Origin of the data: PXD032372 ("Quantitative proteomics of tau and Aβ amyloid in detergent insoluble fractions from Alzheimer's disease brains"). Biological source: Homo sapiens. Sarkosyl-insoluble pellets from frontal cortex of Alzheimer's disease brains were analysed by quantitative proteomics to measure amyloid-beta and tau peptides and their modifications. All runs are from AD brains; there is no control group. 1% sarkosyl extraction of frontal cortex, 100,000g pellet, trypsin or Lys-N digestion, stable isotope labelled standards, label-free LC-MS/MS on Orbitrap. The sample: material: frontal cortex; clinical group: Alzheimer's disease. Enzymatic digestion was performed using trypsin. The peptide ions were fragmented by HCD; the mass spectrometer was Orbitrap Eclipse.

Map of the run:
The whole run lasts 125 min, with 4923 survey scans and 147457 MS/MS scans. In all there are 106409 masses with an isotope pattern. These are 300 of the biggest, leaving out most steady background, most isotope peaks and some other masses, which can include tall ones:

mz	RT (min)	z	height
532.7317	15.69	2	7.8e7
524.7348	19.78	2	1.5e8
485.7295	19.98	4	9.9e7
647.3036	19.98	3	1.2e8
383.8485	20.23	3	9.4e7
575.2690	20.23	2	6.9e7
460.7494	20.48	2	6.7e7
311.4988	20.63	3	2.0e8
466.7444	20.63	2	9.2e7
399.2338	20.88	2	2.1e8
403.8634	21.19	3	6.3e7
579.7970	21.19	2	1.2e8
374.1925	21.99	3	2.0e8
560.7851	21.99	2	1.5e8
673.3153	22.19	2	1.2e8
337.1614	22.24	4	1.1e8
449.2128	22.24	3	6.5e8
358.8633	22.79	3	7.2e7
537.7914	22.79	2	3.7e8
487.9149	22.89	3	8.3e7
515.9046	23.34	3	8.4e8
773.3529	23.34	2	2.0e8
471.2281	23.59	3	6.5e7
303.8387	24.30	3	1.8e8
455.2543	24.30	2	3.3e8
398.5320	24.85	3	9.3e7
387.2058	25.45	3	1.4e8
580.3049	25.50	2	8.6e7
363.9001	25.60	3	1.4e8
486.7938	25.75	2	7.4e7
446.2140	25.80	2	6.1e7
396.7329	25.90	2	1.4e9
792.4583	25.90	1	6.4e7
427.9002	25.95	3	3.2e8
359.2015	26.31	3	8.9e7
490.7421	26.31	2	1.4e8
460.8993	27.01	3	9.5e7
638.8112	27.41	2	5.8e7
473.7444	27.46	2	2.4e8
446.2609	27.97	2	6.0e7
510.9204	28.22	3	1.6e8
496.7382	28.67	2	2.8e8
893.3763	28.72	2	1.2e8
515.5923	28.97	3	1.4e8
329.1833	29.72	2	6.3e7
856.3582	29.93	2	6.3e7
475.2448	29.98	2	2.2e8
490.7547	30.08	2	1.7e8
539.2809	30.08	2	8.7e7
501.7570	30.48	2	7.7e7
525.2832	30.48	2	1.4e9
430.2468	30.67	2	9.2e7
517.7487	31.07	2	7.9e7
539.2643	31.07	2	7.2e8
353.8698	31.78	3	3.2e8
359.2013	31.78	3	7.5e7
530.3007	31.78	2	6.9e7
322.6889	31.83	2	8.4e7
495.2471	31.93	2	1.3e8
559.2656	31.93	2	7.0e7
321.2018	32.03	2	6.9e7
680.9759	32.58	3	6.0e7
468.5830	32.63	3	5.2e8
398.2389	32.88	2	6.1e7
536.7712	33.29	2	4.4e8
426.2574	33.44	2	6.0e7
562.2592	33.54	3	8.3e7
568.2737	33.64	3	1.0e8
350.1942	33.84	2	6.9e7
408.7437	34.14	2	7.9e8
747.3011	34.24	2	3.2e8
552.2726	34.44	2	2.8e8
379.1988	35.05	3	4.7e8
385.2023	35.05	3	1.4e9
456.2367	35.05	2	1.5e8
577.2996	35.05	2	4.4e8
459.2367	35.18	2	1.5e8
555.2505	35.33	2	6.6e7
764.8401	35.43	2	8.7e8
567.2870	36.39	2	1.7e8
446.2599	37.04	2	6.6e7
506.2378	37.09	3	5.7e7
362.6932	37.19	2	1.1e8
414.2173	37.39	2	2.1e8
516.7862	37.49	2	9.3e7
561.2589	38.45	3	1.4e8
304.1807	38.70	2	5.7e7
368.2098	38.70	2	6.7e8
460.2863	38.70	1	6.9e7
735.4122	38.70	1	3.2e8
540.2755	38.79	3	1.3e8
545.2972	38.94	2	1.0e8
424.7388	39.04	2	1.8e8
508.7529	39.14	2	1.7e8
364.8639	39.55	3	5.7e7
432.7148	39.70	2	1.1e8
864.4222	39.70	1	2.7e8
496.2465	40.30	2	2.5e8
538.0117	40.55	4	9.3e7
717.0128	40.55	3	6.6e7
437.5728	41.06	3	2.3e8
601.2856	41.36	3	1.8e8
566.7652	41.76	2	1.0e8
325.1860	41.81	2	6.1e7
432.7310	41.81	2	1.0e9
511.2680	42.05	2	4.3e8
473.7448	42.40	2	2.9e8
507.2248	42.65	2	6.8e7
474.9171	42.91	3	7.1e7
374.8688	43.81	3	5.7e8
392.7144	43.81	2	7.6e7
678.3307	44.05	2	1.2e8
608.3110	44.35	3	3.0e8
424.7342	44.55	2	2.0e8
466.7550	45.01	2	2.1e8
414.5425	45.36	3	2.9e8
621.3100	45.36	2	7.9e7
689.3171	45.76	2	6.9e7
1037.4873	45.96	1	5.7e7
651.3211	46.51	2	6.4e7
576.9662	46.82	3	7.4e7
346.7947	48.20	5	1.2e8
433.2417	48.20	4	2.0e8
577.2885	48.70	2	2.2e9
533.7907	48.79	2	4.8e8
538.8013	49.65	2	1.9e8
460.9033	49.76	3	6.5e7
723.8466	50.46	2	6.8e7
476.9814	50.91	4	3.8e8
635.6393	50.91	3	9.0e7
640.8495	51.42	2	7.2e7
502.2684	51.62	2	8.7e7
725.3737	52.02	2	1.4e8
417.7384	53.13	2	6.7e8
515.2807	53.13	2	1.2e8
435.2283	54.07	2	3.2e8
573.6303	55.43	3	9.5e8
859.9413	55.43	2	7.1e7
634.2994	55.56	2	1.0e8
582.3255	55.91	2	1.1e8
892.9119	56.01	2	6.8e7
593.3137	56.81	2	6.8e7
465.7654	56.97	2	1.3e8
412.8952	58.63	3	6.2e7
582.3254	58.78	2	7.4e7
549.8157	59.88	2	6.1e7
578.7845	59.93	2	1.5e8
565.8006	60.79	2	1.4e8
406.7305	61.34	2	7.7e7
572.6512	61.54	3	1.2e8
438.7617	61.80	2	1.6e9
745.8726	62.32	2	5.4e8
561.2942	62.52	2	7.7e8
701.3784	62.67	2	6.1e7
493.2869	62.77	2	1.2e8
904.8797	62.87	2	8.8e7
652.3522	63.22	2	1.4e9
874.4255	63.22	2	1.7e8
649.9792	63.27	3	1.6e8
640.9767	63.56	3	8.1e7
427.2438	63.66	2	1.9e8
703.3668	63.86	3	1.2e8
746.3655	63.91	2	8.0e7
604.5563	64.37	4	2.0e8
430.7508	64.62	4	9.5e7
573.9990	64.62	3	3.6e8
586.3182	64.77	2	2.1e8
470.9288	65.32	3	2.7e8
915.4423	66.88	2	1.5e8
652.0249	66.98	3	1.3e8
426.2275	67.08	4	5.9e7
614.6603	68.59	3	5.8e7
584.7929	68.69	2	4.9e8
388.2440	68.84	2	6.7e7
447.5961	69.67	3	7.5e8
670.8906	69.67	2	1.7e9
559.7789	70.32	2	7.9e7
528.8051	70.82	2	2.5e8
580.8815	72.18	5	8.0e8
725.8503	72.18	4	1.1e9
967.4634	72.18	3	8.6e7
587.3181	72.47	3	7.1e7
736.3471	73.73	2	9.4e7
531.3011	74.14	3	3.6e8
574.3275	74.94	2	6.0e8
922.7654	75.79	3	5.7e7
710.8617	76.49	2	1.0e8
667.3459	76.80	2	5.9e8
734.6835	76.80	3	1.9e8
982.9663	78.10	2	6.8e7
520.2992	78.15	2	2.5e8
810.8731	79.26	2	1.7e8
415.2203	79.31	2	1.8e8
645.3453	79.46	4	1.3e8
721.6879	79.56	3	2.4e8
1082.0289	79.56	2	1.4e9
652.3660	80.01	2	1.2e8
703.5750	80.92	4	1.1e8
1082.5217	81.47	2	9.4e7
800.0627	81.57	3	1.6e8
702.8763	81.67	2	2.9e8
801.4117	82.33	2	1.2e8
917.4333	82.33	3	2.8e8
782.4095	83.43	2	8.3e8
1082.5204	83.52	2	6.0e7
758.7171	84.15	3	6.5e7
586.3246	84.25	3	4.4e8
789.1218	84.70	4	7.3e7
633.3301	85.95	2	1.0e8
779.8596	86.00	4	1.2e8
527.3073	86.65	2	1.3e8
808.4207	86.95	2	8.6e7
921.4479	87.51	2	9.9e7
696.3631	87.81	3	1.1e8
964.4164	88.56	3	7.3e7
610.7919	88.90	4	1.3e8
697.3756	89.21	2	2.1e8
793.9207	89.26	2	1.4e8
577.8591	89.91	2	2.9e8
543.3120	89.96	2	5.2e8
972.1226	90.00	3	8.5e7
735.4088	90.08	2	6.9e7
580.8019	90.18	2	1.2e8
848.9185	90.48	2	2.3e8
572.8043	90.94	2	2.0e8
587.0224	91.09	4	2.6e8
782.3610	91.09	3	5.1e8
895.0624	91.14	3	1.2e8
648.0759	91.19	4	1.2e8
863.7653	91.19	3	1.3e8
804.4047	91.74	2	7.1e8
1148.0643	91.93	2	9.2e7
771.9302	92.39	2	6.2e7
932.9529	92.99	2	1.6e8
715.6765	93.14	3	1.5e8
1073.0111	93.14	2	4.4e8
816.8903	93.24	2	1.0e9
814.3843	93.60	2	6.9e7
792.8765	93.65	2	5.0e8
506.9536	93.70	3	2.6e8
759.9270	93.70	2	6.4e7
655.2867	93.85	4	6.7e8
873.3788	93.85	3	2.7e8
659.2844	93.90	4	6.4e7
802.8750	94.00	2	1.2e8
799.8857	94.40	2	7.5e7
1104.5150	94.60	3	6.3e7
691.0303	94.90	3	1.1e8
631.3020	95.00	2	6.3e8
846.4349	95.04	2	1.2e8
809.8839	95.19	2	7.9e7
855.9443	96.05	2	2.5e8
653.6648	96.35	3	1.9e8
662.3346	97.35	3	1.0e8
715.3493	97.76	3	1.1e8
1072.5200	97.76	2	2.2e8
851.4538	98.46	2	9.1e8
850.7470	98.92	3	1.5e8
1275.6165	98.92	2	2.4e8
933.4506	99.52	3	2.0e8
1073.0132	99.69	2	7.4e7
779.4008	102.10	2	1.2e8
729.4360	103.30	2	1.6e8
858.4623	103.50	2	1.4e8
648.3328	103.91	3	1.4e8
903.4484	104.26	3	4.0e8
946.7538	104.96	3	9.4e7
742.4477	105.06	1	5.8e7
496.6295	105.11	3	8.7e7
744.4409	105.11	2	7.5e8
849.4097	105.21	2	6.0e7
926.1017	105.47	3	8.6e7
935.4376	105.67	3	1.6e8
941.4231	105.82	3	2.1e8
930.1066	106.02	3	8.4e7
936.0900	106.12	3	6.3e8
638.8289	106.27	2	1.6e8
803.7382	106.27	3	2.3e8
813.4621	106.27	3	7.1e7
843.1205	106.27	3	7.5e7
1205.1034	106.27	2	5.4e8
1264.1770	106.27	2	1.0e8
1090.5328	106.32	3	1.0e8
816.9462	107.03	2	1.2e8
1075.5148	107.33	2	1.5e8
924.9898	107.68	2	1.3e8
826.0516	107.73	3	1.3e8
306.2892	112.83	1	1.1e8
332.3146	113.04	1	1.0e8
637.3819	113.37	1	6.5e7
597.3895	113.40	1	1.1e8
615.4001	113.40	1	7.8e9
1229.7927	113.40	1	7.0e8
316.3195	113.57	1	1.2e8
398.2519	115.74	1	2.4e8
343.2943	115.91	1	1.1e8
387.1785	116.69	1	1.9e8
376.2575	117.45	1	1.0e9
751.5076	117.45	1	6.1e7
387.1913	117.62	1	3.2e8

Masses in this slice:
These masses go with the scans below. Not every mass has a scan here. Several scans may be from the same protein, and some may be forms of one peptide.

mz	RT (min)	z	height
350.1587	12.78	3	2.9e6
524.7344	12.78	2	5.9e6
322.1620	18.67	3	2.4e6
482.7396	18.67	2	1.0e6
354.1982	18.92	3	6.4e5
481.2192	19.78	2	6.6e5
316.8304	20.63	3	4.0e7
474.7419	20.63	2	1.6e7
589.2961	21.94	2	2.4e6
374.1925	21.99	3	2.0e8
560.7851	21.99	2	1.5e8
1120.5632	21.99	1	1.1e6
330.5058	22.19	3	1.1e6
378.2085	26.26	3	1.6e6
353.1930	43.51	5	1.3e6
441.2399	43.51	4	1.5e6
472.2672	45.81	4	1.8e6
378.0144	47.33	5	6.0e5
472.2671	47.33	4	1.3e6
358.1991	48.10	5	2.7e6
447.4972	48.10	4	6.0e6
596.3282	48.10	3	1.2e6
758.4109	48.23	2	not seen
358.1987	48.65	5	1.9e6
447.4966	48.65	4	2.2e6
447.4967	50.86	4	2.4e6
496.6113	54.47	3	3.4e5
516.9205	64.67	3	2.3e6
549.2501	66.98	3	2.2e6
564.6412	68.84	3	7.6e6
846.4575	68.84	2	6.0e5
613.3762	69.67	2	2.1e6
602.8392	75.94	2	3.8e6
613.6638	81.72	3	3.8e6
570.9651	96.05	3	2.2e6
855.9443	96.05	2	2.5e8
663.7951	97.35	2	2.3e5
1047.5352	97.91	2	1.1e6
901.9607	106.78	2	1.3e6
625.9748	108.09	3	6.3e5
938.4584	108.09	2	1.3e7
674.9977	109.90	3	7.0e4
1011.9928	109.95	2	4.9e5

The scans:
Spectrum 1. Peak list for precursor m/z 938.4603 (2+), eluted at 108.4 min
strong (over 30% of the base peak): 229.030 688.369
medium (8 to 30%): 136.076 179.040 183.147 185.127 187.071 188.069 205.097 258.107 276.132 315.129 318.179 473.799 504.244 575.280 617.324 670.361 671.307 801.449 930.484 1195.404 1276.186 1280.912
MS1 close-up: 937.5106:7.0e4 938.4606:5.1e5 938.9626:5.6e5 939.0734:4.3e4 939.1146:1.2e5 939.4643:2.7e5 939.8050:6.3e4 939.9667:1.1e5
Interpreted peaks: b2 (185.127) | y1 (205.097) | y2 (276.132) | int GEQ (315.129) | int FGL (318.179) | b5 (504.244) | b6 (617.324) | b7-H2O (670.361) | b7 (688.369) | b8 (801.449) | b9 (930.484)
Candidate: LADFGLAIEVEGEQQAW (99%)

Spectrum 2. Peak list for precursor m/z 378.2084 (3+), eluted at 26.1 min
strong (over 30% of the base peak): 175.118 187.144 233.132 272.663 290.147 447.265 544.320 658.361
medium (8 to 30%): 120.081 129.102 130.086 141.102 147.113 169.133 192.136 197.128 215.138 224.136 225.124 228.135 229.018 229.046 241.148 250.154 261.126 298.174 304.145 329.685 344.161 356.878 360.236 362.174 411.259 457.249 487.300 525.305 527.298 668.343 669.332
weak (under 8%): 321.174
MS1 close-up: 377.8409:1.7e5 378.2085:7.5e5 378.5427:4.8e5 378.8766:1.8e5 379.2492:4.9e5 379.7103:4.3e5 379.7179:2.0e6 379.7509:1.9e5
Interpreted peaks: y1 (175.118) | int LT-CO (187.144) | b2-CH4SO (197.128) | int LT (215.138) | y3^2 (224.136) | int IN (228.135) | a2 (233.132) | b2 (261.126) | y4^2 (272.663) | b3-CH4SO (298.174) | y5-NH3^2 (321.174) | y5^2 (329.685) | b3-H2O (344.161) | precursor-CH4SO^3 (356.878) | y2 (360.236) | b3 (362.174) | b4-CH4SO (411.259) | y3 (447.265) | b4-H2O (457.249) | b5-CH4SO (525.305) | y4-NH3 (527.298) | y4 (544.320) | y5 (658.361) | b6-H2O (668.343) | b6-NH3 (669.332)
Candidate: M(ox)LTINPSK(cam)R (90%)

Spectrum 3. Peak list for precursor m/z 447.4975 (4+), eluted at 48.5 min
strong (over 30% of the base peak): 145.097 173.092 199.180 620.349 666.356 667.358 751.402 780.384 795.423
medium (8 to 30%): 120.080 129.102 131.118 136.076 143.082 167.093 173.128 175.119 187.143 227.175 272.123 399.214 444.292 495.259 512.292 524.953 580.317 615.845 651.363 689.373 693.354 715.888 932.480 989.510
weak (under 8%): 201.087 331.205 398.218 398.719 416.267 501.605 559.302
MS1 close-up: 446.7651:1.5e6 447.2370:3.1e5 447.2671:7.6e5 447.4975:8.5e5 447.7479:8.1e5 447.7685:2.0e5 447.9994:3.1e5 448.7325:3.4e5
Interpreted peaks: y1 (175.119) | a2 (187.143) | int AAE (272.123) | y6^2 (398.218) | y6^2+i (398.719) | y3 (399.214) | y7^2 (495.259) | y4 (512.292) | y13^3 (524.953) | y8^2 (559.302) | y9^2 (615.845) | y10^2 (651.363) | y11^2 (715.888) | y12^2 (751.402) | y6 (795.423) | y7 (989.510)
Candidate: ITAAEALKH(cam)PWISHR (65%) / ITAAEALK(cam)HPWISHR (10%)
Localization is not certain.

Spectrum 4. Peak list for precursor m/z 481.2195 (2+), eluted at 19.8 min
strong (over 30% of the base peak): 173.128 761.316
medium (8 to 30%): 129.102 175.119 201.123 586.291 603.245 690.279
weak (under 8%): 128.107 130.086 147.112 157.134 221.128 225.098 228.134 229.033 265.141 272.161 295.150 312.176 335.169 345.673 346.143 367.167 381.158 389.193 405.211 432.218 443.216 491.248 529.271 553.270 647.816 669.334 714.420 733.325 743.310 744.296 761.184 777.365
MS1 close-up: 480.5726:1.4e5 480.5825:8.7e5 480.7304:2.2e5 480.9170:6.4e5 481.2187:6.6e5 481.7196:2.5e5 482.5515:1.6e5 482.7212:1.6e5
Interpreted peaks: a2 (173.128) | y1 (175.119) | b2 (201.123) | b3 (272.161) | y2-NH3 (295.150) | y2 (312.176) | y6^2 (381.158) | y3 (443.216) | y4 (603.245) | y5 (690.279) | y6-H2O (743.310) | y6-NH3 (744.296) | y6 (761.316)
Candidate: TVASC(cam)MHR (99%)

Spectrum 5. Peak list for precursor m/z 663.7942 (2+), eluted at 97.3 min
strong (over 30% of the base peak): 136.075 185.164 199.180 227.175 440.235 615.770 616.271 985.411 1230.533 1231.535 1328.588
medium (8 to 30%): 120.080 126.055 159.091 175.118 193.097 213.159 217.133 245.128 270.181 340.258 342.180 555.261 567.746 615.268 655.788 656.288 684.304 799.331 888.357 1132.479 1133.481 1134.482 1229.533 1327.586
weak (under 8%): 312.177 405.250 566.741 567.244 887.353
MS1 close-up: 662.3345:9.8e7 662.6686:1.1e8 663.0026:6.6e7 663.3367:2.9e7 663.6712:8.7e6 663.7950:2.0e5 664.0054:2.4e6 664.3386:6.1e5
Interpreted peaks: immonium F (120.080) | immonium W (159.091) | y1 (175.118) | y2 (312.177) | b3 (342.180) | y3 (440.235) | y4 (555.261) | y8^2 (566.741) | y8^2+i (567.244) | y8^2+2i (567.746) | y9^2 (615.268) | y9^2+i (615.770) | y9^2+2i (616.271) | y5 (684.304) | y6 (799.331) | b7 (887.353) | y7 (985.411) | y8 (1132.479) | y8+i (1133.481) | y8+2i (1134.482) | y9 (1229.533)
Candidate: PPFWDEDQHR (99%)

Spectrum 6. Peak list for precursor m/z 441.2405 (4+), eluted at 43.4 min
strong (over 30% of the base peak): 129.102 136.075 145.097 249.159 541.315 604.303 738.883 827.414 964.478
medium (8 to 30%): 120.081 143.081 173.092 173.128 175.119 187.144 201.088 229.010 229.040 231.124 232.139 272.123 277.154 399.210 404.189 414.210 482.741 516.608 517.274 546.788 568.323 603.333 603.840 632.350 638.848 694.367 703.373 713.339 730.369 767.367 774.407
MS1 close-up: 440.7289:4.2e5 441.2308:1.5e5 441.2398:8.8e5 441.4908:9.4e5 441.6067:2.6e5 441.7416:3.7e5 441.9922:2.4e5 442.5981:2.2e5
Interpreted peaks: y1 (175.119) | a2 (187.144) | int AAE (272.123) | y3 (399.210) | y6^2 (414.210) | y7^2 (482.741) | y13^3 (516.608) | y8^2 (546.788) | y9^2 (603.333) | y9^2+i (603.840) | y10^2 (638.848) | y11-H2O^2 (694.367) | y11^2 (703.373) | y5-NH3 (713.339) | y5 (730.369) | y12^2 (738.883) | y13^2 (774.407) | y6 (827.414) | y7 (964.478)
Candidate: ITAAEALKHPW(diox)ISHR (85%)

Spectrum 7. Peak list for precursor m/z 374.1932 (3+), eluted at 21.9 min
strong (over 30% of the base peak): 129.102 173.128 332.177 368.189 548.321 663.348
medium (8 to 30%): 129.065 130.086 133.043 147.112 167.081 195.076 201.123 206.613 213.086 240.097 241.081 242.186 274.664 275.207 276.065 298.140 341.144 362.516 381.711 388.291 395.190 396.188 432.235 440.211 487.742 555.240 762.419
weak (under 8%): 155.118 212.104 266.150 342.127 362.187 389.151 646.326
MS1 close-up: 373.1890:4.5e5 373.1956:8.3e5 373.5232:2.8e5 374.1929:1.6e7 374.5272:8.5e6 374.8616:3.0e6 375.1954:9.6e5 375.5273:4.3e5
Interpreted peaks: y1-H2O (129.102) | y1-NH3 (130.086) | immonium C(cam) (133.043) | y1 (147.112) | int TV-CO (173.128) | int TV (201.123) | b2-H2O (240.097) | b2-NH3 (241.081) | int LK (242.186) | y4-NH3^2 (266.150) | y4^2 (274.664) | y2 (275.207) | int DC(cam) (276.065) | y5^2 (332.177) | b3-H2O (341.144) | b3-NH3 (342.127) | precursor-H2O^3 (368.189) | y6^2 (381.711) | y3 (388.291) | y7^2 (432.235) | b4-H2O (440.211) | y4 (548.321) | b5-H2O (555.240) | y5-NH3 (646.326) | y5 (663.348) | y6 (762.419)
Candidate: QETVDC(cam)LKK (99%)

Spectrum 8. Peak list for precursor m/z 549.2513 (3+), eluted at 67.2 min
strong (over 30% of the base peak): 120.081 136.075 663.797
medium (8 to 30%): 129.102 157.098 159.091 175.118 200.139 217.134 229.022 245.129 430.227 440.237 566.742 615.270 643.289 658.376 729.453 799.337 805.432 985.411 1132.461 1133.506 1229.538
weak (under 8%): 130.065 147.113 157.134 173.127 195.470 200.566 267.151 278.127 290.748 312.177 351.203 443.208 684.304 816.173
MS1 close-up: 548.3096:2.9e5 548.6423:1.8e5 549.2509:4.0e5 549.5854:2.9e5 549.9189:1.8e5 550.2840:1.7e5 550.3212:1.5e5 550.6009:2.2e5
Compared with scan 5, this peptide measures about 319.16 Da heavier. The peaks in common include that scan's y2, y3, y5, y6, y7, y8^2, y9 and y9^2.
Interpreted peaks: immonium F (120.081) | a2 (129.102) | immonium Y (136.075) | b2 (157.098) | immonium W (159.091) | y1 (175.118) | int PF-CO (217.134) | int PF (245.129) | y2 (312.177) | y3 (440.237) | y8^2 (566.742) | y9^2 (615.270) | int PPFWD (643.289) | y10^2 (663.797) | y5 (684.304) | y6 (799.337) | y7 (985.411) | y9 (1229.538)
Candidate: VGYPPFWDEDQHR (99%)

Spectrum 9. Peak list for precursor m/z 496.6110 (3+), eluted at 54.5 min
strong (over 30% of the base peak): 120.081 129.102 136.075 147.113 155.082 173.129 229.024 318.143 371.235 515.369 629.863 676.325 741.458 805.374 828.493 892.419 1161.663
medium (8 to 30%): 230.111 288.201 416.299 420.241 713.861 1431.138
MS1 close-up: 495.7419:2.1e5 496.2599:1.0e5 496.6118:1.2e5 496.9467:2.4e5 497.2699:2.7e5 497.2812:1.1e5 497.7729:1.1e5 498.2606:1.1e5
Interpreted peaks: y1-H2O (129.102) | immonium Y (136.075) | y1 (147.113) | int PG (155.082) | b3 (230.111) | int PGY (318.143) | y6^2 (371.235) | y3 (416.299) | y11^3 (420.241) | y4 (515.369) | y11^2 (629.863) | y6 (741.458) | y7 (828.493) | y10 (1161.663)
Candidate: AGTPGYLSPEVLRK (99%)

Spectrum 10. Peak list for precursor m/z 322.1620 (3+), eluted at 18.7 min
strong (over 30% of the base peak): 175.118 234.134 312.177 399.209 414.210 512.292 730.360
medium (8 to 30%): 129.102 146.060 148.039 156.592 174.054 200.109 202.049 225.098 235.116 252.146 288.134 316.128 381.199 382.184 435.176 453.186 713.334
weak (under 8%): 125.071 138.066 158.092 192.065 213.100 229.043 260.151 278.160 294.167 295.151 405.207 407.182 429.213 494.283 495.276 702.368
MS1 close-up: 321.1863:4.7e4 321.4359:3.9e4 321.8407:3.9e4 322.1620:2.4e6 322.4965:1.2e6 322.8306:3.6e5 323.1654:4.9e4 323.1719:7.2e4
Against scan 6, the neutral mass is about 797.47 Da lighter. Shared peaks include that scan's y1, y3, y5 and y6^2.
Interpreted peaks: y2^2 (156.592) | y1-NH3 (158.092) | y1 (175.118) | y3^2 (200.109) | int SH (225.098) | b2 (235.116) | int PW(diox)-CO (288.134) | y2-H2O (294.167) | y2-NH3 (295.151) | y2 (312.177) | int PW(diox) (316.128) | y3-H2O (381.199) | y3-NH3 (382.184) | y3 (399.209) | y6-H2O^2 (405.207) | y6^2 (414.210) | int PW(diox)I (429.213) | b3-H2O (435.176) | b3 (453.186) | y4-H2O (494.283) | y4 (512.292) | y5-NH3 (713.334) | y5 (730.360)
Candidate: HPW(diox)ISHR (90%)

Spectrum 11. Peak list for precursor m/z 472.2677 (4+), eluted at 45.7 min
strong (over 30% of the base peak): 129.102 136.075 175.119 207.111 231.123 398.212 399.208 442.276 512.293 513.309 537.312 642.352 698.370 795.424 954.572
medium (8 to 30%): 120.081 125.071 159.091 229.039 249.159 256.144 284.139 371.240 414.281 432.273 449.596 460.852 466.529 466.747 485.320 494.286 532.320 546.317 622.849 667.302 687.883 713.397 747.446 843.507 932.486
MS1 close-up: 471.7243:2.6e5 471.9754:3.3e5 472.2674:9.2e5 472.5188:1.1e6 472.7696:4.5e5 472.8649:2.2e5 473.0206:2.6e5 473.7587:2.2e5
Compared with scan 10, the neutral mass is about 921.58 Da heavier. The peaks in common include that scan's y1, y3 and y4.
Interpreted peaks: immonium W (159.091) | y1 (175.119) | int PW-CO (256.144) | int PW (284.139) | b3 (371.240) | y6^2 (398.212) | y3 (399.208) | a4 (414.281) | b4 (442.276) | y7^2 (466.747) | a5 (485.320) | y4-H2O (494.286) | y4 (512.293) | b5 (513.309) | b10-H2O^2 (537.312) | b10^2 (546.317) | y10^2 (622.849) | b6 (642.352) | b12^2 (687.883) | y5 (698.370) | b7 (713.397) | y6 (795.424) | y7 (932.486) | b9 (954.572)
Candidate: RITAAEALKHPWISHR (99%)

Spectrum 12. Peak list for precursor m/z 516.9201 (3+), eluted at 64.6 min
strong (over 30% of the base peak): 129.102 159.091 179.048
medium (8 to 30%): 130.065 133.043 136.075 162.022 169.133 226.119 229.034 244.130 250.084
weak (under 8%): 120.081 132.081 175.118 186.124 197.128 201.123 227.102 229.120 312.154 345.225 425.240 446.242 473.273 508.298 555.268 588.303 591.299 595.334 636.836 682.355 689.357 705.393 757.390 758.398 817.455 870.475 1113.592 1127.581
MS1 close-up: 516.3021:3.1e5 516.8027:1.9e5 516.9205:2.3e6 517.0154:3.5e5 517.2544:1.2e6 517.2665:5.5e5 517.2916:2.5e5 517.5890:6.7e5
Interpreted peaks: immonium C(cam) (133.043) | immonium Y (136.075) | immonium W (159.091) | int PV-CO (169.133) | y1 (179.048) | int GK (186.124) | int PV (197.128) | int DI-CO (201.123) | b2-H2O (226.119) | b2-NH3 (227.102) | int DI (229.120) | b2 (244.130) | y2 (250.084) | int PVD (312.154) | int PVDI (425.240) | int PYGK (446.242) | int PVDIWA (682.355) | b6 (689.357) | b10 (1113.592)
Candidate: KDPYGKPVDIWAC(cam) (45%) / KDPYGKPVDLWAC(cam) (45%)
These differ only by I and L, which have the same mass.

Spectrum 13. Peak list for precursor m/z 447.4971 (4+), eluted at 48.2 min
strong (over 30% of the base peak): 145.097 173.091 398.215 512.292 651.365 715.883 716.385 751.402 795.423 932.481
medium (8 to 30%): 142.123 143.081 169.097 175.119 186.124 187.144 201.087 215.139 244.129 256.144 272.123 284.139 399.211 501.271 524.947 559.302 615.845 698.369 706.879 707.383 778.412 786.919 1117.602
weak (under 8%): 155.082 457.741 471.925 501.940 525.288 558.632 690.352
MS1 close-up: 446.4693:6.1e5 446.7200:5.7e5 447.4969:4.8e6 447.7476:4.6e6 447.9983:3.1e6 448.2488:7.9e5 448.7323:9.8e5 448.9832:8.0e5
Against scan 6, the neutral mass is about 25.03 Da heavier. The peaks in common include scan 6's y1 and y3. Moved by the same mass, divided by the ion's charge: scan 6's y8^2 to 559.302, y9^2 to 615.845, y10^2 to 651.365, y11^2 to 715.883, y12^2 to 751.402.
Interpreted peaks: int AA (143.081) | int TA-CO (145.097) | int TA-H2O (155.082) | int TA (173.091) | y1 (175.119) | a2 (187.144) | int AE (201.087) | b2 (215.139) | int TAA (244.129) | int PW-CO (256.144) | int AAE (272.123) | int PW (284.139) | y6^2 (398.215) | y3 (399.211) | y7-H2O^2 (457.741) | y12^3 (501.271) | y4 (512.292) | y13^3 (524.947) | y14^3 (558.632) | y8^2 (559.302) | y9^2 (615.845) | y10^2 (651.365) | y5 (698.369) | y11-H2O^2 (706.879) | y11-H2O^2+i (707.383) | y11^2 (715.883) | y11^2+i (716.385) | y12^2 (751.402) | y13^2 (786.919) | y6 (795.423) | y7 (932.481) | y8 (1117.602)
Candidate: ITAAEALK(cam)HPWISHR (85%) / ITAAEALKH(cam)PWISHR (5%)
Localization is not certain.

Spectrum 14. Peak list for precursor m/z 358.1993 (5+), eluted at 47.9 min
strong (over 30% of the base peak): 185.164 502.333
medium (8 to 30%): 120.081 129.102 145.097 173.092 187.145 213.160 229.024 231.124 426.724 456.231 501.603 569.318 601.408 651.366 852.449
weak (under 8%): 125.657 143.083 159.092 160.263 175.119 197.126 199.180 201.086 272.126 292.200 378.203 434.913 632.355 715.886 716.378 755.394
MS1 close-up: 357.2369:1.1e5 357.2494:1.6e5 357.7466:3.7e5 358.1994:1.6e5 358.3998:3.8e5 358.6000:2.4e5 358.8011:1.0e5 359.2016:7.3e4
Same neutral mass as scan 13, at another charge and at about the same time. A modification may sit on another residue here, which would move the fragments between the two sites. The peaks in common include that scan's y1, y10^2 and y11^2.
Interpreted peaks: immonium W (159.092) | y1 (175.119) | a2 (187.145) | b2-H2O (197.126) | int AAE (272.126) | y5^2 (378.203) | y6^2 (426.724) | y3 (456.231) | y4 (569.318) | y10^2 (651.366) | y11^2 (715.886) | y5 (755.394) | y6 (852.449)
Candidate: ITAAEALKHPWISH(cam)R (75%)

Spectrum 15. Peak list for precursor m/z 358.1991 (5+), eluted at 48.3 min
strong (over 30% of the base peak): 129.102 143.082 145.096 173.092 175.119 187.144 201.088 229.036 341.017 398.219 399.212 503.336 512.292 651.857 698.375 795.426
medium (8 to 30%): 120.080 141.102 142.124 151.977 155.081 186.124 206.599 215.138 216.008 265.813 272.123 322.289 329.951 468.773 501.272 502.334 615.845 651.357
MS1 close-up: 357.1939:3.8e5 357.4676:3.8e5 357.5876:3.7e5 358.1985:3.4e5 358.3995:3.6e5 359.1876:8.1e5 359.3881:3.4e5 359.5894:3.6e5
Interpreted peaks: y1 (175.119) | a2 (187.144) | b2 (215.138) | y6^3 (265.813) | int AAE (272.123) | y6^2 (398.219) | y3 (399.212) | y12^3 (501.272) | y4 (512.292) | y9^2 (615.845) | y10^2 (651.357) | y10^2+i (651.857) | y5 (698.375) | y6 (795.426)
Candidate: ITAAEALKH(cam)PWISHR (45%) / ITAAEALK(cam)HPWISHR (25%)
Localization is not certain.

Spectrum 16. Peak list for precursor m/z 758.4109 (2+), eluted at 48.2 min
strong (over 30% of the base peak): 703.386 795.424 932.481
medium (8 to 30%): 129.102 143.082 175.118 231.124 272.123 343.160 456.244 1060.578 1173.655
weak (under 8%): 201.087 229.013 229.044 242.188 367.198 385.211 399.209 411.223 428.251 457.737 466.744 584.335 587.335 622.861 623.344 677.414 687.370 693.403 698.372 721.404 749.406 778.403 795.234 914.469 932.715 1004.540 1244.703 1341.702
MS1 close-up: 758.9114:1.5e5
Against scan 13, this peptide measures about 271.15 Da lighter. Recurring here: scan 13's y1, y3, y5, y6 and y7.
Interpreted peaks: b2 (143.082) | y1 (175.118) | int AE (201.087) | int LK (242.188) | b3 (272.123) | b4 (343.160) | int AEAL (385.211) | y3 (399.209) | a5 (428.251) | b5 (456.244) | y7-H2O^2 (457.737) | y7^2 (466.744) | b6 (584.335) | y9^2 (587.335) | y10^2 (622.861) | y11^2 (687.370) | a7 (693.403) | y5 (698.372) | b7-H2O (703.386) | b7 (721.404) | precursor-H2O^2 (749.406) | y6-NH3 (778.403) | y6 (795.424) | y7-H2O (914.469) | y7 (932.481) | b9 (1004.540) | y8 (1060.578) | y9 (1173.655) | y10 (1244.703) | b12 (1341.702)
Candidate: AAEALKHPWISHR (99%)

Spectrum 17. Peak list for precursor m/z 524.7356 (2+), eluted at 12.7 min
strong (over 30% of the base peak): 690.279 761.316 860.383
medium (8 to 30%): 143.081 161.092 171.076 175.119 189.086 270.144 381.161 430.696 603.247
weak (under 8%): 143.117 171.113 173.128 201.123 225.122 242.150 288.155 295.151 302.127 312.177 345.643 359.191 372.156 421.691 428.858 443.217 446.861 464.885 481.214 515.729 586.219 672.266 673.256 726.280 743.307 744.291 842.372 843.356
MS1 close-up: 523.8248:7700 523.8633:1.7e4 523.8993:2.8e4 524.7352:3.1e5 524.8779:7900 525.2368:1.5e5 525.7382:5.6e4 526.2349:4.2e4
Relative to scan 4, this peptide measures about 87.03 Da heavier. Shared peaks include that scan's y1, y2, y3, y4, y5, y6 and y6^2. Moved by the same mass: that scan's b2 to 288.155 (b3 here), b3 to 359.191 (b4 here).
Interpreted peaks: int VA-CO (143.117) | a2 (161.092) | b2-H2O (171.076) | int VA (171.113) | int TV-CO (173.128) | y1 (175.119) | b2 (189.086) | int TV (201.123) | b3-H2O (270.144) | b3 (288.155) | y2-NH3 (295.151) | y4^2 (302.127) | y2 (312.177) | y5^2 (345.643) | b4 (359.191) | y6-H2O^2 (372.156) | y6^2 (381.161) | y7-H2O^2 (421.691) | y7^2 (430.696) | y3 (443.217) | y8^2 (481.214) | precursor-H2O^2 (515.729) | y4-NH3 (586.219) | y4 (603.247) | y5-H2O (672.266) | y5-NH3 (673.256) | y5 (690.279) | y6-H2O (743.307) | y6-NH3 (744.291) | y6 (761.316) | y7-H2O (842.372) | y7-NH3 (843.356) | y7 (860.383)
Candidate: STVASC(cam)MHR (99%)

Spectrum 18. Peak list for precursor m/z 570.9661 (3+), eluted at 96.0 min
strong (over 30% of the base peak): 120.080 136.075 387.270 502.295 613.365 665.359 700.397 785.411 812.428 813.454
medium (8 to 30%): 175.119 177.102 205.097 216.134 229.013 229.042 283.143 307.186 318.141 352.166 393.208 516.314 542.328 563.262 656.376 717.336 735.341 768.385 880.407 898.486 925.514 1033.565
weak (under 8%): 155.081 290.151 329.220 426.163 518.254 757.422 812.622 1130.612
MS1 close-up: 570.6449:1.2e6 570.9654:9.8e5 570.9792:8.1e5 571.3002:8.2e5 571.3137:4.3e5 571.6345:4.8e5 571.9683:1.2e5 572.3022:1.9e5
Interpreted peaks: immonium F (120.080) | immonium Y (136.075) | int PG (155.081) | y1 (175.119) | a2 (177.102) | b2 (205.097) | y5^2 (307.186) | int PGY (318.141) | b3 (352.166) | y3 (387.270) | y4 (516.314) | b6-H2O (563.262) | y5 (613.365) | y6 (700.397) | b8-H2O (717.336) | b8 (735.341) | b9-H2O (880.407) | y9 (1033.565) | y10 (1130.612)
Candidate: FGFAGTPGYLSPEVLR (99%)

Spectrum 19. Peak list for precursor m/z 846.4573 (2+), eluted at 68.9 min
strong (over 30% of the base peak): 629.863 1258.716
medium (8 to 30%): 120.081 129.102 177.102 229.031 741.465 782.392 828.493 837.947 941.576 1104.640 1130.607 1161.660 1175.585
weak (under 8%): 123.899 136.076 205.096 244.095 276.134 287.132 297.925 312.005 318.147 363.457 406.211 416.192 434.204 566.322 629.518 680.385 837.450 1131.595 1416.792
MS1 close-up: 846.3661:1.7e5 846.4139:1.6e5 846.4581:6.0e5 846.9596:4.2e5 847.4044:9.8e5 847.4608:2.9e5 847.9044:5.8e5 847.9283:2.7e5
Relative to scan 9, the neutral mass is about 204.09 Da heavier. Recurring here: that scan's y6, y7, y10 and y11^2. Moved by the same mass: scan 9's b3 to 434.204 (b5 here).
Interpreted peaks: immonium F (120.081) | y1-H2O (129.102) | immonium Y (136.076) | a2 (177.102) | b2 (205.096) | b3 (276.134) | int PGY (318.147) | a5 (406.211) | b5-H2O (416.192) | b5 (434.204) | y11^2 (629.863) | y12^2 (680.385) | y6 (741.465) | y7 (828.493) | precursor-H2O^2 (837.450) | precursor-NH3^2 (837.947) | y8 (941.576) | y9 (1104.640) | y10 (1161.660) | y11 (1258.716) | y13 (1416.792)
Candidate: GFAGTPGYLSPEVLRK (99%)

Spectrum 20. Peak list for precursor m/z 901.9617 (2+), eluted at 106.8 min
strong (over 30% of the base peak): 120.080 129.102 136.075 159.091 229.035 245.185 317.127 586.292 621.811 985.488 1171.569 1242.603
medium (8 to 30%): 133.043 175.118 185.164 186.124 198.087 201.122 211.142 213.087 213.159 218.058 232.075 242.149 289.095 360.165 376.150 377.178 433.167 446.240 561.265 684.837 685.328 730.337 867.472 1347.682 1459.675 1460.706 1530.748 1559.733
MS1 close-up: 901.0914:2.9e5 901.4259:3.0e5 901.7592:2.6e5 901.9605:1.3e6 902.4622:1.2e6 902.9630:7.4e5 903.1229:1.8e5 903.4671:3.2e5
Interpreted peaks: immonium C(cam) (133.043) | immonium Y (136.075) | immonium W (159.091) | int VI-CO (185.164) | int GK (186.124) | b2 (213.087) | int VI (213.159) | int C(cam)G (218.058) | int AC(cam) (232.075) | y2 (245.185) | int AC(cam)G (289.095) | int C(cam)GV (317.127) | b3 (376.150) | b4 (433.167) | int PYGK (446.240) | b5 (561.265) | b10^2 (586.292) | b11^2 (621.811) | b13^2 (730.337) | b9 (985.488) | b10 (1171.569) | b11 (1242.603) | b13 (1459.675)
Candidate: DPYGKPVDIWAC(cam)GVIL (50%) / DPYGKPVDLWAC(cam)GVIL (50%)
These differ only by I and L, which have the same mass.

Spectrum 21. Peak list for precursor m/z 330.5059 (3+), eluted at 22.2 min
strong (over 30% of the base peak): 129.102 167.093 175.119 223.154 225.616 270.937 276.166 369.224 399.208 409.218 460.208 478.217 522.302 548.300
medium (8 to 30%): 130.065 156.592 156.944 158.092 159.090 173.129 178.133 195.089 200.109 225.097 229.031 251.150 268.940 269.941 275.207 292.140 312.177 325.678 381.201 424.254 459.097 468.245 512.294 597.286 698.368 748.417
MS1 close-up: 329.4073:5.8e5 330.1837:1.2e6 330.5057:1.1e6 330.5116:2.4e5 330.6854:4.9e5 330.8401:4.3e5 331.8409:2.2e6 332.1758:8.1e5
Compared with scan 10, the neutral mass is about 25.03 Da heavier. Recurring here: that scan's y1, y2, y2^2, y3, y3^2 and y4. Moved by the same mass: that scan's b3 to 478.217.
Interpreted peaks: y2^2 (156.592) | y1-NH3 (158.092) | immonium W (159.090) | a1 (167.093) | y1 (175.119) | b1 (195.089) | y3^2 (200.109) | int SH (225.097) | b2 (292.140) | y2 (312.177) | y3-H2O (381.201) | y3 (399.208) | b3-H2O (460.208) | b3 (478.217) | y4 (512.294) | y5 (698.368)
Candidate: (cam)-HPWISHR (55%) / H(cam)PWISHR (35%)
Localization is not certain.

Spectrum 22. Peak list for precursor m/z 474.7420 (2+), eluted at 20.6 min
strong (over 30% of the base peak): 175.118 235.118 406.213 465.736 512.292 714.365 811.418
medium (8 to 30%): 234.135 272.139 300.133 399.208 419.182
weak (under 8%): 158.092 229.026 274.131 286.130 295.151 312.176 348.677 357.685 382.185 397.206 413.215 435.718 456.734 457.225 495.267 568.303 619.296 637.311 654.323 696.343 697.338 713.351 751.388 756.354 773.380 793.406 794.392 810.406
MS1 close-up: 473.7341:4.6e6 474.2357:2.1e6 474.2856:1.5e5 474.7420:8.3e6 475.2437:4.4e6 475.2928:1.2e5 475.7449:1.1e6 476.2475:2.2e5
Against scan 10, this peptide measures about 15.99 Da lighter. Shared peaks include that scan's b2, y1, y2, y3 and y4. Shifted by that mass, divided by the ion's charge: that scan's y5 to 714.365, y6^2 to 406.213.
Interpreted peaks: y1-NH3 (158.092) | y1 (175.118) | b2 (235.118) | int PW(ox)-CO (272.139) | y2-NH3 (295.151) | int PW(ox) (300.133) | y2 (312.176) | y5-H2O^2 (348.677) | y5^2 (357.685) | y3-NH3 (382.185) | y6-H2O^2 (397.206) | y3 (399.208) | y6^2 (406.213) | int PW(ox)I (413.215) | b3-H2O (419.182) | precursor-H2O^2 (465.736) | y4-NH3 (495.267) | y4 (512.292) | b5-H2O (619.296) | b5 (637.311) | y5-NH3 (697.338) | y5 (714.365) | b6-H2O (756.354) | y6-H2O (793.406) | y6-NH3 (794.392) | y6 (811.418)
Candidate: HPW(ox)ISHR (90%)

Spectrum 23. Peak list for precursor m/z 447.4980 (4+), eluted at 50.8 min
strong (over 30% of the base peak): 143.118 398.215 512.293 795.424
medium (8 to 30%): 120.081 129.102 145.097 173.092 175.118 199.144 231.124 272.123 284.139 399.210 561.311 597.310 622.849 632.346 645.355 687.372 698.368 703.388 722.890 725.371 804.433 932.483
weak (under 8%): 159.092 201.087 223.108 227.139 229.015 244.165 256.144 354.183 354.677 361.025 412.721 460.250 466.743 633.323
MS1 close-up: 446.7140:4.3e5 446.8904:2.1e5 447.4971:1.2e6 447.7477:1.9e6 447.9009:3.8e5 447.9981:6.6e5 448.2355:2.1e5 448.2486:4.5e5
Same precursor as scan 13, but 3 min later. A modification may sit on another residue here, which would move the fragments between the two sites. Recurring here: scan 13's y1, y3, y4, y5, y6, y6^2 and y7.
Interpreted peaks: a1 (143.118) | int TA-CO (145.097) | immonium W (159.092) | int TA (173.092) | y1 (175.118) | int AE (201.087) | a2 (244.165) | int PW-CO (256.144) | int AAE (272.123) | int PW (284.139) | y6^2 (398.215) | y3 (399.210) | y7^2 (466.743) | y4 (512.293) | y10^2 (622.849) | y11^2 (687.372) | y5 (698.368) | y12^2 (722.890) | y6 (795.424) | y7 (932.483)
Candidate: (cam)-ITAAEALKHPWISHR (70%)

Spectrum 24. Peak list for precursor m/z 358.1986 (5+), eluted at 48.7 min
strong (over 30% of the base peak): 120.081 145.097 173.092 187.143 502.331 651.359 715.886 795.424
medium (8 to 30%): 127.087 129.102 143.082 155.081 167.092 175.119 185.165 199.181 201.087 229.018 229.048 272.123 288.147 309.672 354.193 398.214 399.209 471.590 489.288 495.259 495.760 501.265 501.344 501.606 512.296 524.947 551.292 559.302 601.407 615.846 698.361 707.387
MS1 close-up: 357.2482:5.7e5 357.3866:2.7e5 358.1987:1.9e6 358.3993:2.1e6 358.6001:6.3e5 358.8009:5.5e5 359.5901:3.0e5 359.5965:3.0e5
Same neutral mass as scan 13, at another charge. A modification may sit on another residue here, which would move the fragments between the two sites. The peaks in common include that scan's y6, y6^2, y8^2, y9^2, y10^2, y11^2, y12^3 and y13^3.
Interpreted peaks: int AA (143.082) | int TA-CO (145.097) | int TA-H2O (155.081) | int TA (173.092) | y1 (175.119) | a2 (187.143) | int AE (201.087) | int AAE (272.123) | y6^2 (398.214) | y3 (399.209) | y7^2 (495.259) | y7^2+i (495.760) | y12^3 (501.265) | y4 (512.296) | y13^3 (524.947) | y8^2 (559.302) | y9^2 (615.846) | y10^2 (651.359) | y5 (698.361) | y11^2 (715.886) | y6 (795.424)
Candidate: ITAAEALKH(cam)PWISHR (70%) / ITAAEALK(cam)HPWISHR (5%)
Localization is not certain.

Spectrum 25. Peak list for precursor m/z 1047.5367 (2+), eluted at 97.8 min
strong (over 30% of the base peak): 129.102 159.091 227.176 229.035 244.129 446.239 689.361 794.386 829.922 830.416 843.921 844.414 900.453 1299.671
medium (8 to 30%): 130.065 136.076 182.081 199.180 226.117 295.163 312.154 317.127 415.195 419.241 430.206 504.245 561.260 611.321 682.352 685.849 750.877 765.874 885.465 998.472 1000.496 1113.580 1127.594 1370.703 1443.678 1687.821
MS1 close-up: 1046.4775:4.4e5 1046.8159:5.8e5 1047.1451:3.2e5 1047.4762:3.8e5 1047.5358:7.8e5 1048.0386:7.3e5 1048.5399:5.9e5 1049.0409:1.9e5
Interpreted peaks: immonium Y (136.076) | immonium W (159.091) | y1 (182.081) | int IL-CO (199.180) | b2-H2O (226.117) | int IL (227.176) | b2 (244.129) | y2 (295.163) | int PVD (312.154) | int C(cam)GV (317.127) | int DIW (415.195) | int PYGK (446.239) | b4 (504.245) | b5 (561.260) | int PVDIW (611.321) | int PVDIWA (682.352) | b12^2 (685.849) | b6 (689.361) | b13^2 (765.874) | b14^2 (794.386) | b15^2 (843.921) | b8 (885.465) | b16^2 (900.453) | b9 (1000.496) | b10 (1113.580) | b11 (1299.671) | b12 (1370.703)
Candidate: KDPYGKPVDIWAC(cam)GVILY (50%) / KDPYGKPVDLWAC(cam)GVILY (50%)
These differ only by I and L, which have the same mass.

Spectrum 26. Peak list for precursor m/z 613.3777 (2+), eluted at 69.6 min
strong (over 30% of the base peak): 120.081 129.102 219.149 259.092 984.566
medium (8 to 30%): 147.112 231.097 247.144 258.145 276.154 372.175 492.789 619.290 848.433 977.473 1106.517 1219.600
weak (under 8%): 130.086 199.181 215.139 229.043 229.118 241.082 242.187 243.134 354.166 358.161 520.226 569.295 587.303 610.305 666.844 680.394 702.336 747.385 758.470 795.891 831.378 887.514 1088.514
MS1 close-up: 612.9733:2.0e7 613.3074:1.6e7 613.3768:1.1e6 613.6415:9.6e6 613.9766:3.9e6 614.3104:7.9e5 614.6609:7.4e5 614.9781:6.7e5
Interpreted peaks: y1-H2O (129.102) | y1-NH3 (130.086) | y1 (147.112) | b2 (242.187) | y9^2 (492.789) | y7 (758.470) | y8 (887.514) | y9 (984.566)
Candidate: LKPENLLLASK (80%)

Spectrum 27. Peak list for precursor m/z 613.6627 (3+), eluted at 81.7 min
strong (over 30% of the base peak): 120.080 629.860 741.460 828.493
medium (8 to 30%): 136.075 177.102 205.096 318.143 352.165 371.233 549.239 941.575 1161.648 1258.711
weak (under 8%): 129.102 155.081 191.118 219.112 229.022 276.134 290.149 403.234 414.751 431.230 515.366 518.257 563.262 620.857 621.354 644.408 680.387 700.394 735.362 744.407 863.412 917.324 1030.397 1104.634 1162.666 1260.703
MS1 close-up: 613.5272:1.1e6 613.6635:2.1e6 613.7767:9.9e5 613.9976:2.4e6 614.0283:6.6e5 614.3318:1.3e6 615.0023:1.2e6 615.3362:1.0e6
Compared with scan 18, this peptide measures about 128.09 Da heavier. Shared peaks include scan 18's b2 and b3. Moved by the same mass, divided by the ion's charge: that scan's y3 to 515.366 (y4 here), y4 to 644.408 (y5 here), y5 to 741.460 (y6 here), y5^2 to 371.233 (y6^2 here), y6 to 828.493 (y7 here).
Interpreted peaks: immonium F (120.080) | y1-H2O (129.102) | immonium Y (136.075) | int PG (155.081) | a2 (177.102) | int FA-CO (191.118) | b2 (205.096) | int FA (219.112) | int GFA (276.134) | int PGY (318.143) | b3 (352.165) | y6^2 (371.233) | y7^2 (414.751) | int PGYL (431.230) | y4 (515.366) | int PGYLS (518.257) | b6-H2O (563.262) | y11-H2O^2 (620.857) | y11-NH3^2 (621.354) | y11^2 (629.860) | y5 (644.408) | y12^2 (680.387) | y6 (741.460) | y14^2 (744.407) | y7 (828.493) | y8 (941.575) | y9 (1104.634) | y10 (1161.648) | y11 (1258.711)
Candidate: FGFAGTPGYLSPEVLRK (99%)

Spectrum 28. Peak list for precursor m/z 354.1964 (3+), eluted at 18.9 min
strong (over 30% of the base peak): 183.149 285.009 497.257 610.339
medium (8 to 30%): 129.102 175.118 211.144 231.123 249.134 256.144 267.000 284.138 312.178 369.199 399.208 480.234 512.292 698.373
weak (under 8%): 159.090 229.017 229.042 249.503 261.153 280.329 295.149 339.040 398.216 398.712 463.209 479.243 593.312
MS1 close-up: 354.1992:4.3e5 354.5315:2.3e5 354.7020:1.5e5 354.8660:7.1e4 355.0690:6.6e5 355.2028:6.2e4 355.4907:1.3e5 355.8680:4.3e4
Compared with scan 16, this peptide measures about 455.24 Da lighter. Shared peaks include scan 16's y1, y3 and y5.
Interpreted peaks: immonium W (159.090) | y1 (175.118) | b2-NH3 (249.134) | y2-NH3 (295.149) | y2 (312.178) | y6^2 (398.216) | y3 (399.208) | y4 (512.292) | y5 (698.373)
Candidate: KHPWISHR (99%)

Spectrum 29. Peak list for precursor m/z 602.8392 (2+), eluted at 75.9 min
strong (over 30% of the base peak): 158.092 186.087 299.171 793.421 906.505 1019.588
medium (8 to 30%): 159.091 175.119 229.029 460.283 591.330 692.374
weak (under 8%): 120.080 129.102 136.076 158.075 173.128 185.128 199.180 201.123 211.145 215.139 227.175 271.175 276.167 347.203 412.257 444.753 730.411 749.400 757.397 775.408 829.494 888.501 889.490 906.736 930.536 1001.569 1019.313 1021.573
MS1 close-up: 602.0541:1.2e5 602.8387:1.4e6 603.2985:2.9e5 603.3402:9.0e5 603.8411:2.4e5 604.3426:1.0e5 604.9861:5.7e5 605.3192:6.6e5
Interpreted peaks: a2 (158.092) | y1 (175.119) | int AI (185.128) | b2 (186.087) | int IL-CO (199.180) | int LT (215.139) | int IL (227.175) | a3 (271.175) | y2 (276.167) | b3 (299.171) | y3 (347.203) | b4 (412.257) | y8-H2O^2 (444.753) | y4 (460.283) | y5 (591.330) | y6 (692.374) | y7-H2O (775.408) | y7 (793.421) | y8-H2O (888.501) | y8 (906.505) | y9 (1019.588)
Candidate: (cam)-GAILTTMLATR (65%)

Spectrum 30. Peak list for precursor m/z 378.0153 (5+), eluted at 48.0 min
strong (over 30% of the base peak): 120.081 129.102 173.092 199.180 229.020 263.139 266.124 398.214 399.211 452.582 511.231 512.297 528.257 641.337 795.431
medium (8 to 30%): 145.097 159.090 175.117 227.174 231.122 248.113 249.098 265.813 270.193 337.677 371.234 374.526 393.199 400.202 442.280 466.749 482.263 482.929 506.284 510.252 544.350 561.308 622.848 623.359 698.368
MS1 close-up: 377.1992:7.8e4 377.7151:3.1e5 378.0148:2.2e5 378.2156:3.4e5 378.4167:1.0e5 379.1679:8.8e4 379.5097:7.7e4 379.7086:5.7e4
The same neutral mass as scan 11, at another charge, but 2 min later. Shared peaks include scan 11's y1, y3, y4, y5, y6, y6^2, y7^2 and y10^2.
Interpreted peaks: immonium W (159.090) | y1 (175.117) | y6^3 (265.813) | b2 (270.193) | b3 (371.234) | y6^2 (398.214) | y3 (399.211) | b4 (442.280) | y7^2 (466.749) | y12^3 (482.263) | y4 (512.297) | y10^2 (622.848) | y5 (698.368) | y6 (795.431)
Candidate: RITAAEALKHPWISHR (99%)

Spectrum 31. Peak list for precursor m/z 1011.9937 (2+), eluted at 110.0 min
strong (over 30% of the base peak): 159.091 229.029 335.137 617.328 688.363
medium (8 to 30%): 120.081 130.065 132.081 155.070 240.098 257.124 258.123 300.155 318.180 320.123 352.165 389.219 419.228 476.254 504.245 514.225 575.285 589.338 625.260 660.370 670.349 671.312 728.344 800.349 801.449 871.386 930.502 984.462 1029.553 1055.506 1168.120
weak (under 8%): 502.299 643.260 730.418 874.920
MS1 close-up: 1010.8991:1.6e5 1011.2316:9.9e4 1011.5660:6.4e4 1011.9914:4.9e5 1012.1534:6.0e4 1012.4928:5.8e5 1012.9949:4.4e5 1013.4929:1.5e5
Compared with scan 1, this peptide measures about 147.07 Da heavier. Shared peaks include scan 1's b5, b6, b7, b8 and b9. Moved by the same mass: scan 1's y1 to 352.165 (y2 here).
Interpreted peaks: immonium F (120.081) | immonium W (159.091) | int QQ (257.124) | int AW (258.123) | b3 (300.155) | int FGL (318.180) | int DFG (320.123) | y2 (352.165) | int FGLA (389.219) | b5 (504.245) | b6 (617.328) | a7 (660.370) | b7-H2O (670.349) | b7 (688.363) | b8 (801.449) | b9 (930.502) | b10 (1029.553)
Candidate: LADFGLAIEVEGEQQAWF (90%)

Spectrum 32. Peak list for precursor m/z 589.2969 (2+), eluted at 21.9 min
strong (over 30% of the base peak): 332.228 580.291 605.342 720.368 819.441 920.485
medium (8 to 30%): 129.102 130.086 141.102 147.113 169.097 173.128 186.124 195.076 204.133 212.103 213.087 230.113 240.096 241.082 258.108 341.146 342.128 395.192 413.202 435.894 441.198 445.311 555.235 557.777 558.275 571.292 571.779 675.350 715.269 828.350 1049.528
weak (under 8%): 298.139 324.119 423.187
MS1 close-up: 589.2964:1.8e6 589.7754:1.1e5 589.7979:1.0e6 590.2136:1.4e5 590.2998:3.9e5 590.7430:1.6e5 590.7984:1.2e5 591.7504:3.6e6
Against scan 7, this peptide measures about 57.02 Da heavier. Recurring here: that scan's y1. Moved by the same mass: scan 7's y2 to 332.228, y3 to 445.311, y4 to 605.342, y5 to 720.368, y6 to 819.441.
Interpreted peaks: y1-H2O (129.102) | y1-NH3 (130.086) | y1 (147.113) | a2 (230.113) | b2-H2O (240.096) | b2-NH3 (241.082) | b2 (258.108) | y2 (332.228) | b3-H2O (341.146) | b3-NH3 (342.128) | b4-NH3 (441.198) | y3 (445.311) | b5-H2O (555.235) | precursor-H2O^2 (580.291) | y4 (605.342) | b6-H2O (715.269) | y5 (720.368) | y6 (819.441) | b7-H2O (828.350) | y7 (920.485) | y8 (1049.528)
Candidate: QETVDC(cam)LK(cam)K (75%)

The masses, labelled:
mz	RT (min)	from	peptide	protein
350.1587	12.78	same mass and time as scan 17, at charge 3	STVASC(cam)MHR	CAMK2A
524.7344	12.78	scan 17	STVASC(cam)MHR	CAMK2A
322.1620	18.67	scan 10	HPW(diox)ISHR	CAMK2A
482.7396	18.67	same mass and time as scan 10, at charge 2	HPW(diox)ISHR	CAMK2A
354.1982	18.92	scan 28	KHPWISHR	CAMK2A
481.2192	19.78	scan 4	TVASC(cam)MHR	CAMK2A
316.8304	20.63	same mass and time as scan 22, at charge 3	HPW(ox)ISHR	CAMK2A
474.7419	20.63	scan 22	HPW(ox)ISHR	CAMK2A
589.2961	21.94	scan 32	QETVDC(cam)LK(cam)K (uncertain)	CAMK2A (or a close relative), if the peptide is right
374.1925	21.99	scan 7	QETVDC(cam)LKK	CAMK2A (or a close relative)
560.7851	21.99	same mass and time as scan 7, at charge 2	QETVDC(cam)LKK	CAMK2A (or a close relative)
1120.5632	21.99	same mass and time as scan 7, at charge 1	QETVDC(cam)LKK	CAMK2A (or a close relative)
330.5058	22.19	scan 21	(cam)-HPWISHR (site uncertain)	CAMK2A
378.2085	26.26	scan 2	M(ox)LTINPSK(cam)R	CAMK2A
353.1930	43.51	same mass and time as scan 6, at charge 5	ITAAEALKHPW(diox)ISHR	CAMK2A
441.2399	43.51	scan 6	ITAAEALKHPW(diox)ISHR	CAMK2A
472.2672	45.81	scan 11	RITAAEALKHPWISHR	CAMK2A
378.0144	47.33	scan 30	RITAAEALKHPWISHR	CAMK2A
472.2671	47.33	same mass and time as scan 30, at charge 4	RITAAEALKHPWISHR	CAMK2A
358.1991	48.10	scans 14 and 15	ITAAEALKHPWISH(cam)R (uncertain)	CAMK2A, if the peptide is right
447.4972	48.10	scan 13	ITAAEALK(cam)HPWISHR (site uncertain)	CAMK2A
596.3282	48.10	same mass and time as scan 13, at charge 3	ITAAEALK(cam)HPWISHR (site uncertain)	CAMK2A
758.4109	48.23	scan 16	AAEALKHPWISHR	CAMK2A
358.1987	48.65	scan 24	ITAAEALKH(cam)PWISHR (uncertain)	CAMK2A, if the peptide is right
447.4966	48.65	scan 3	ITAAEALKH(cam)PWISHR (uncertain)	CAMK2A, if the peptide is right
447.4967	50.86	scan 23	(cam)-ITAAEALKHPWISHR (uncertain)	CAMK2A, if the peptide is right
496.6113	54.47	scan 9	AGTPGYLSPEVLRK	CAMK2A (or a close relative)
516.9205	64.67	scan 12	KDPYGKPVDIWAC(cam) (I or L uncertain)	CAMK2A (or a close relative)
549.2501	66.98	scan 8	VGYPPFWDEDQHR	CAMK2A (or a close relative)
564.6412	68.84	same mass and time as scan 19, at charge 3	GFAGTPGYLSPEVLRK	CAMK2A (or a close relative)
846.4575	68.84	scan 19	GFAGTPGYLSPEVLRK	CAMK2A (or a close relative)
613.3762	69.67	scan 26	LKPENLLLASK (uncertain)	CAMK2A (or a close relative), if the peptide is right
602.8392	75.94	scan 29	(cam)-GAILTTMLATR (uncertain)	CAMK2A (or a close relative), if the peptide is right
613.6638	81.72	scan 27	FGFAGTPGYLSPEVLRK	CAMK2A (or a close relative)
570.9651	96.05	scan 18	FGFAGTPGYLSPEVLR	CAMK2A (or a close relative)
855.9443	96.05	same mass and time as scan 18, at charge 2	FGFAGTPGYLSPEVLR	CAMK2A (or a close relative)
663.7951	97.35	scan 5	PPFWDEDQHR	CAMK2A (or a close relative)
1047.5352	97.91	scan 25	KDPYGKPVDIWAC(cam)GVILY (I or L uncertain)	CAMK2A (or a close relative)
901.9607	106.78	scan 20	DPYGKPVDIWAC(cam)GVIL (I or L uncertain)	CAMK2A (or a close relative)
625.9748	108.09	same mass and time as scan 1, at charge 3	LADFGLAIEVEGEQQAW	CAMK2A
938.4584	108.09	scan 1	LADFGLAIEVEGEQQAW	CAMK2A
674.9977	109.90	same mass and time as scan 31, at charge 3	LADFGLAIEVEGEQQAWF	CAMK2A
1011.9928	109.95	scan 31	LADFGLAIEVEGEQQAWF	CAMK2A

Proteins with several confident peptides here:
- Scans 1, 2, 4, 5, 6, 7, 8, 9, 10, 11, 12, 13, 16, 17, 18, 19, 20, 21, 22, 25, 27, 28, 30 and 31: 20 peptides of Calcium/calmodulin-dependent protein kinase type II subunit alpha (CAMK2A, Q9UQM7). These scans cover residues 154-204, 208-220 and 251-292 of its 478 residues. 10 of the peptides could also come from a close relative. Scans 3, 14, 15, 23, 24, 26, 29 and 32 may belong here too.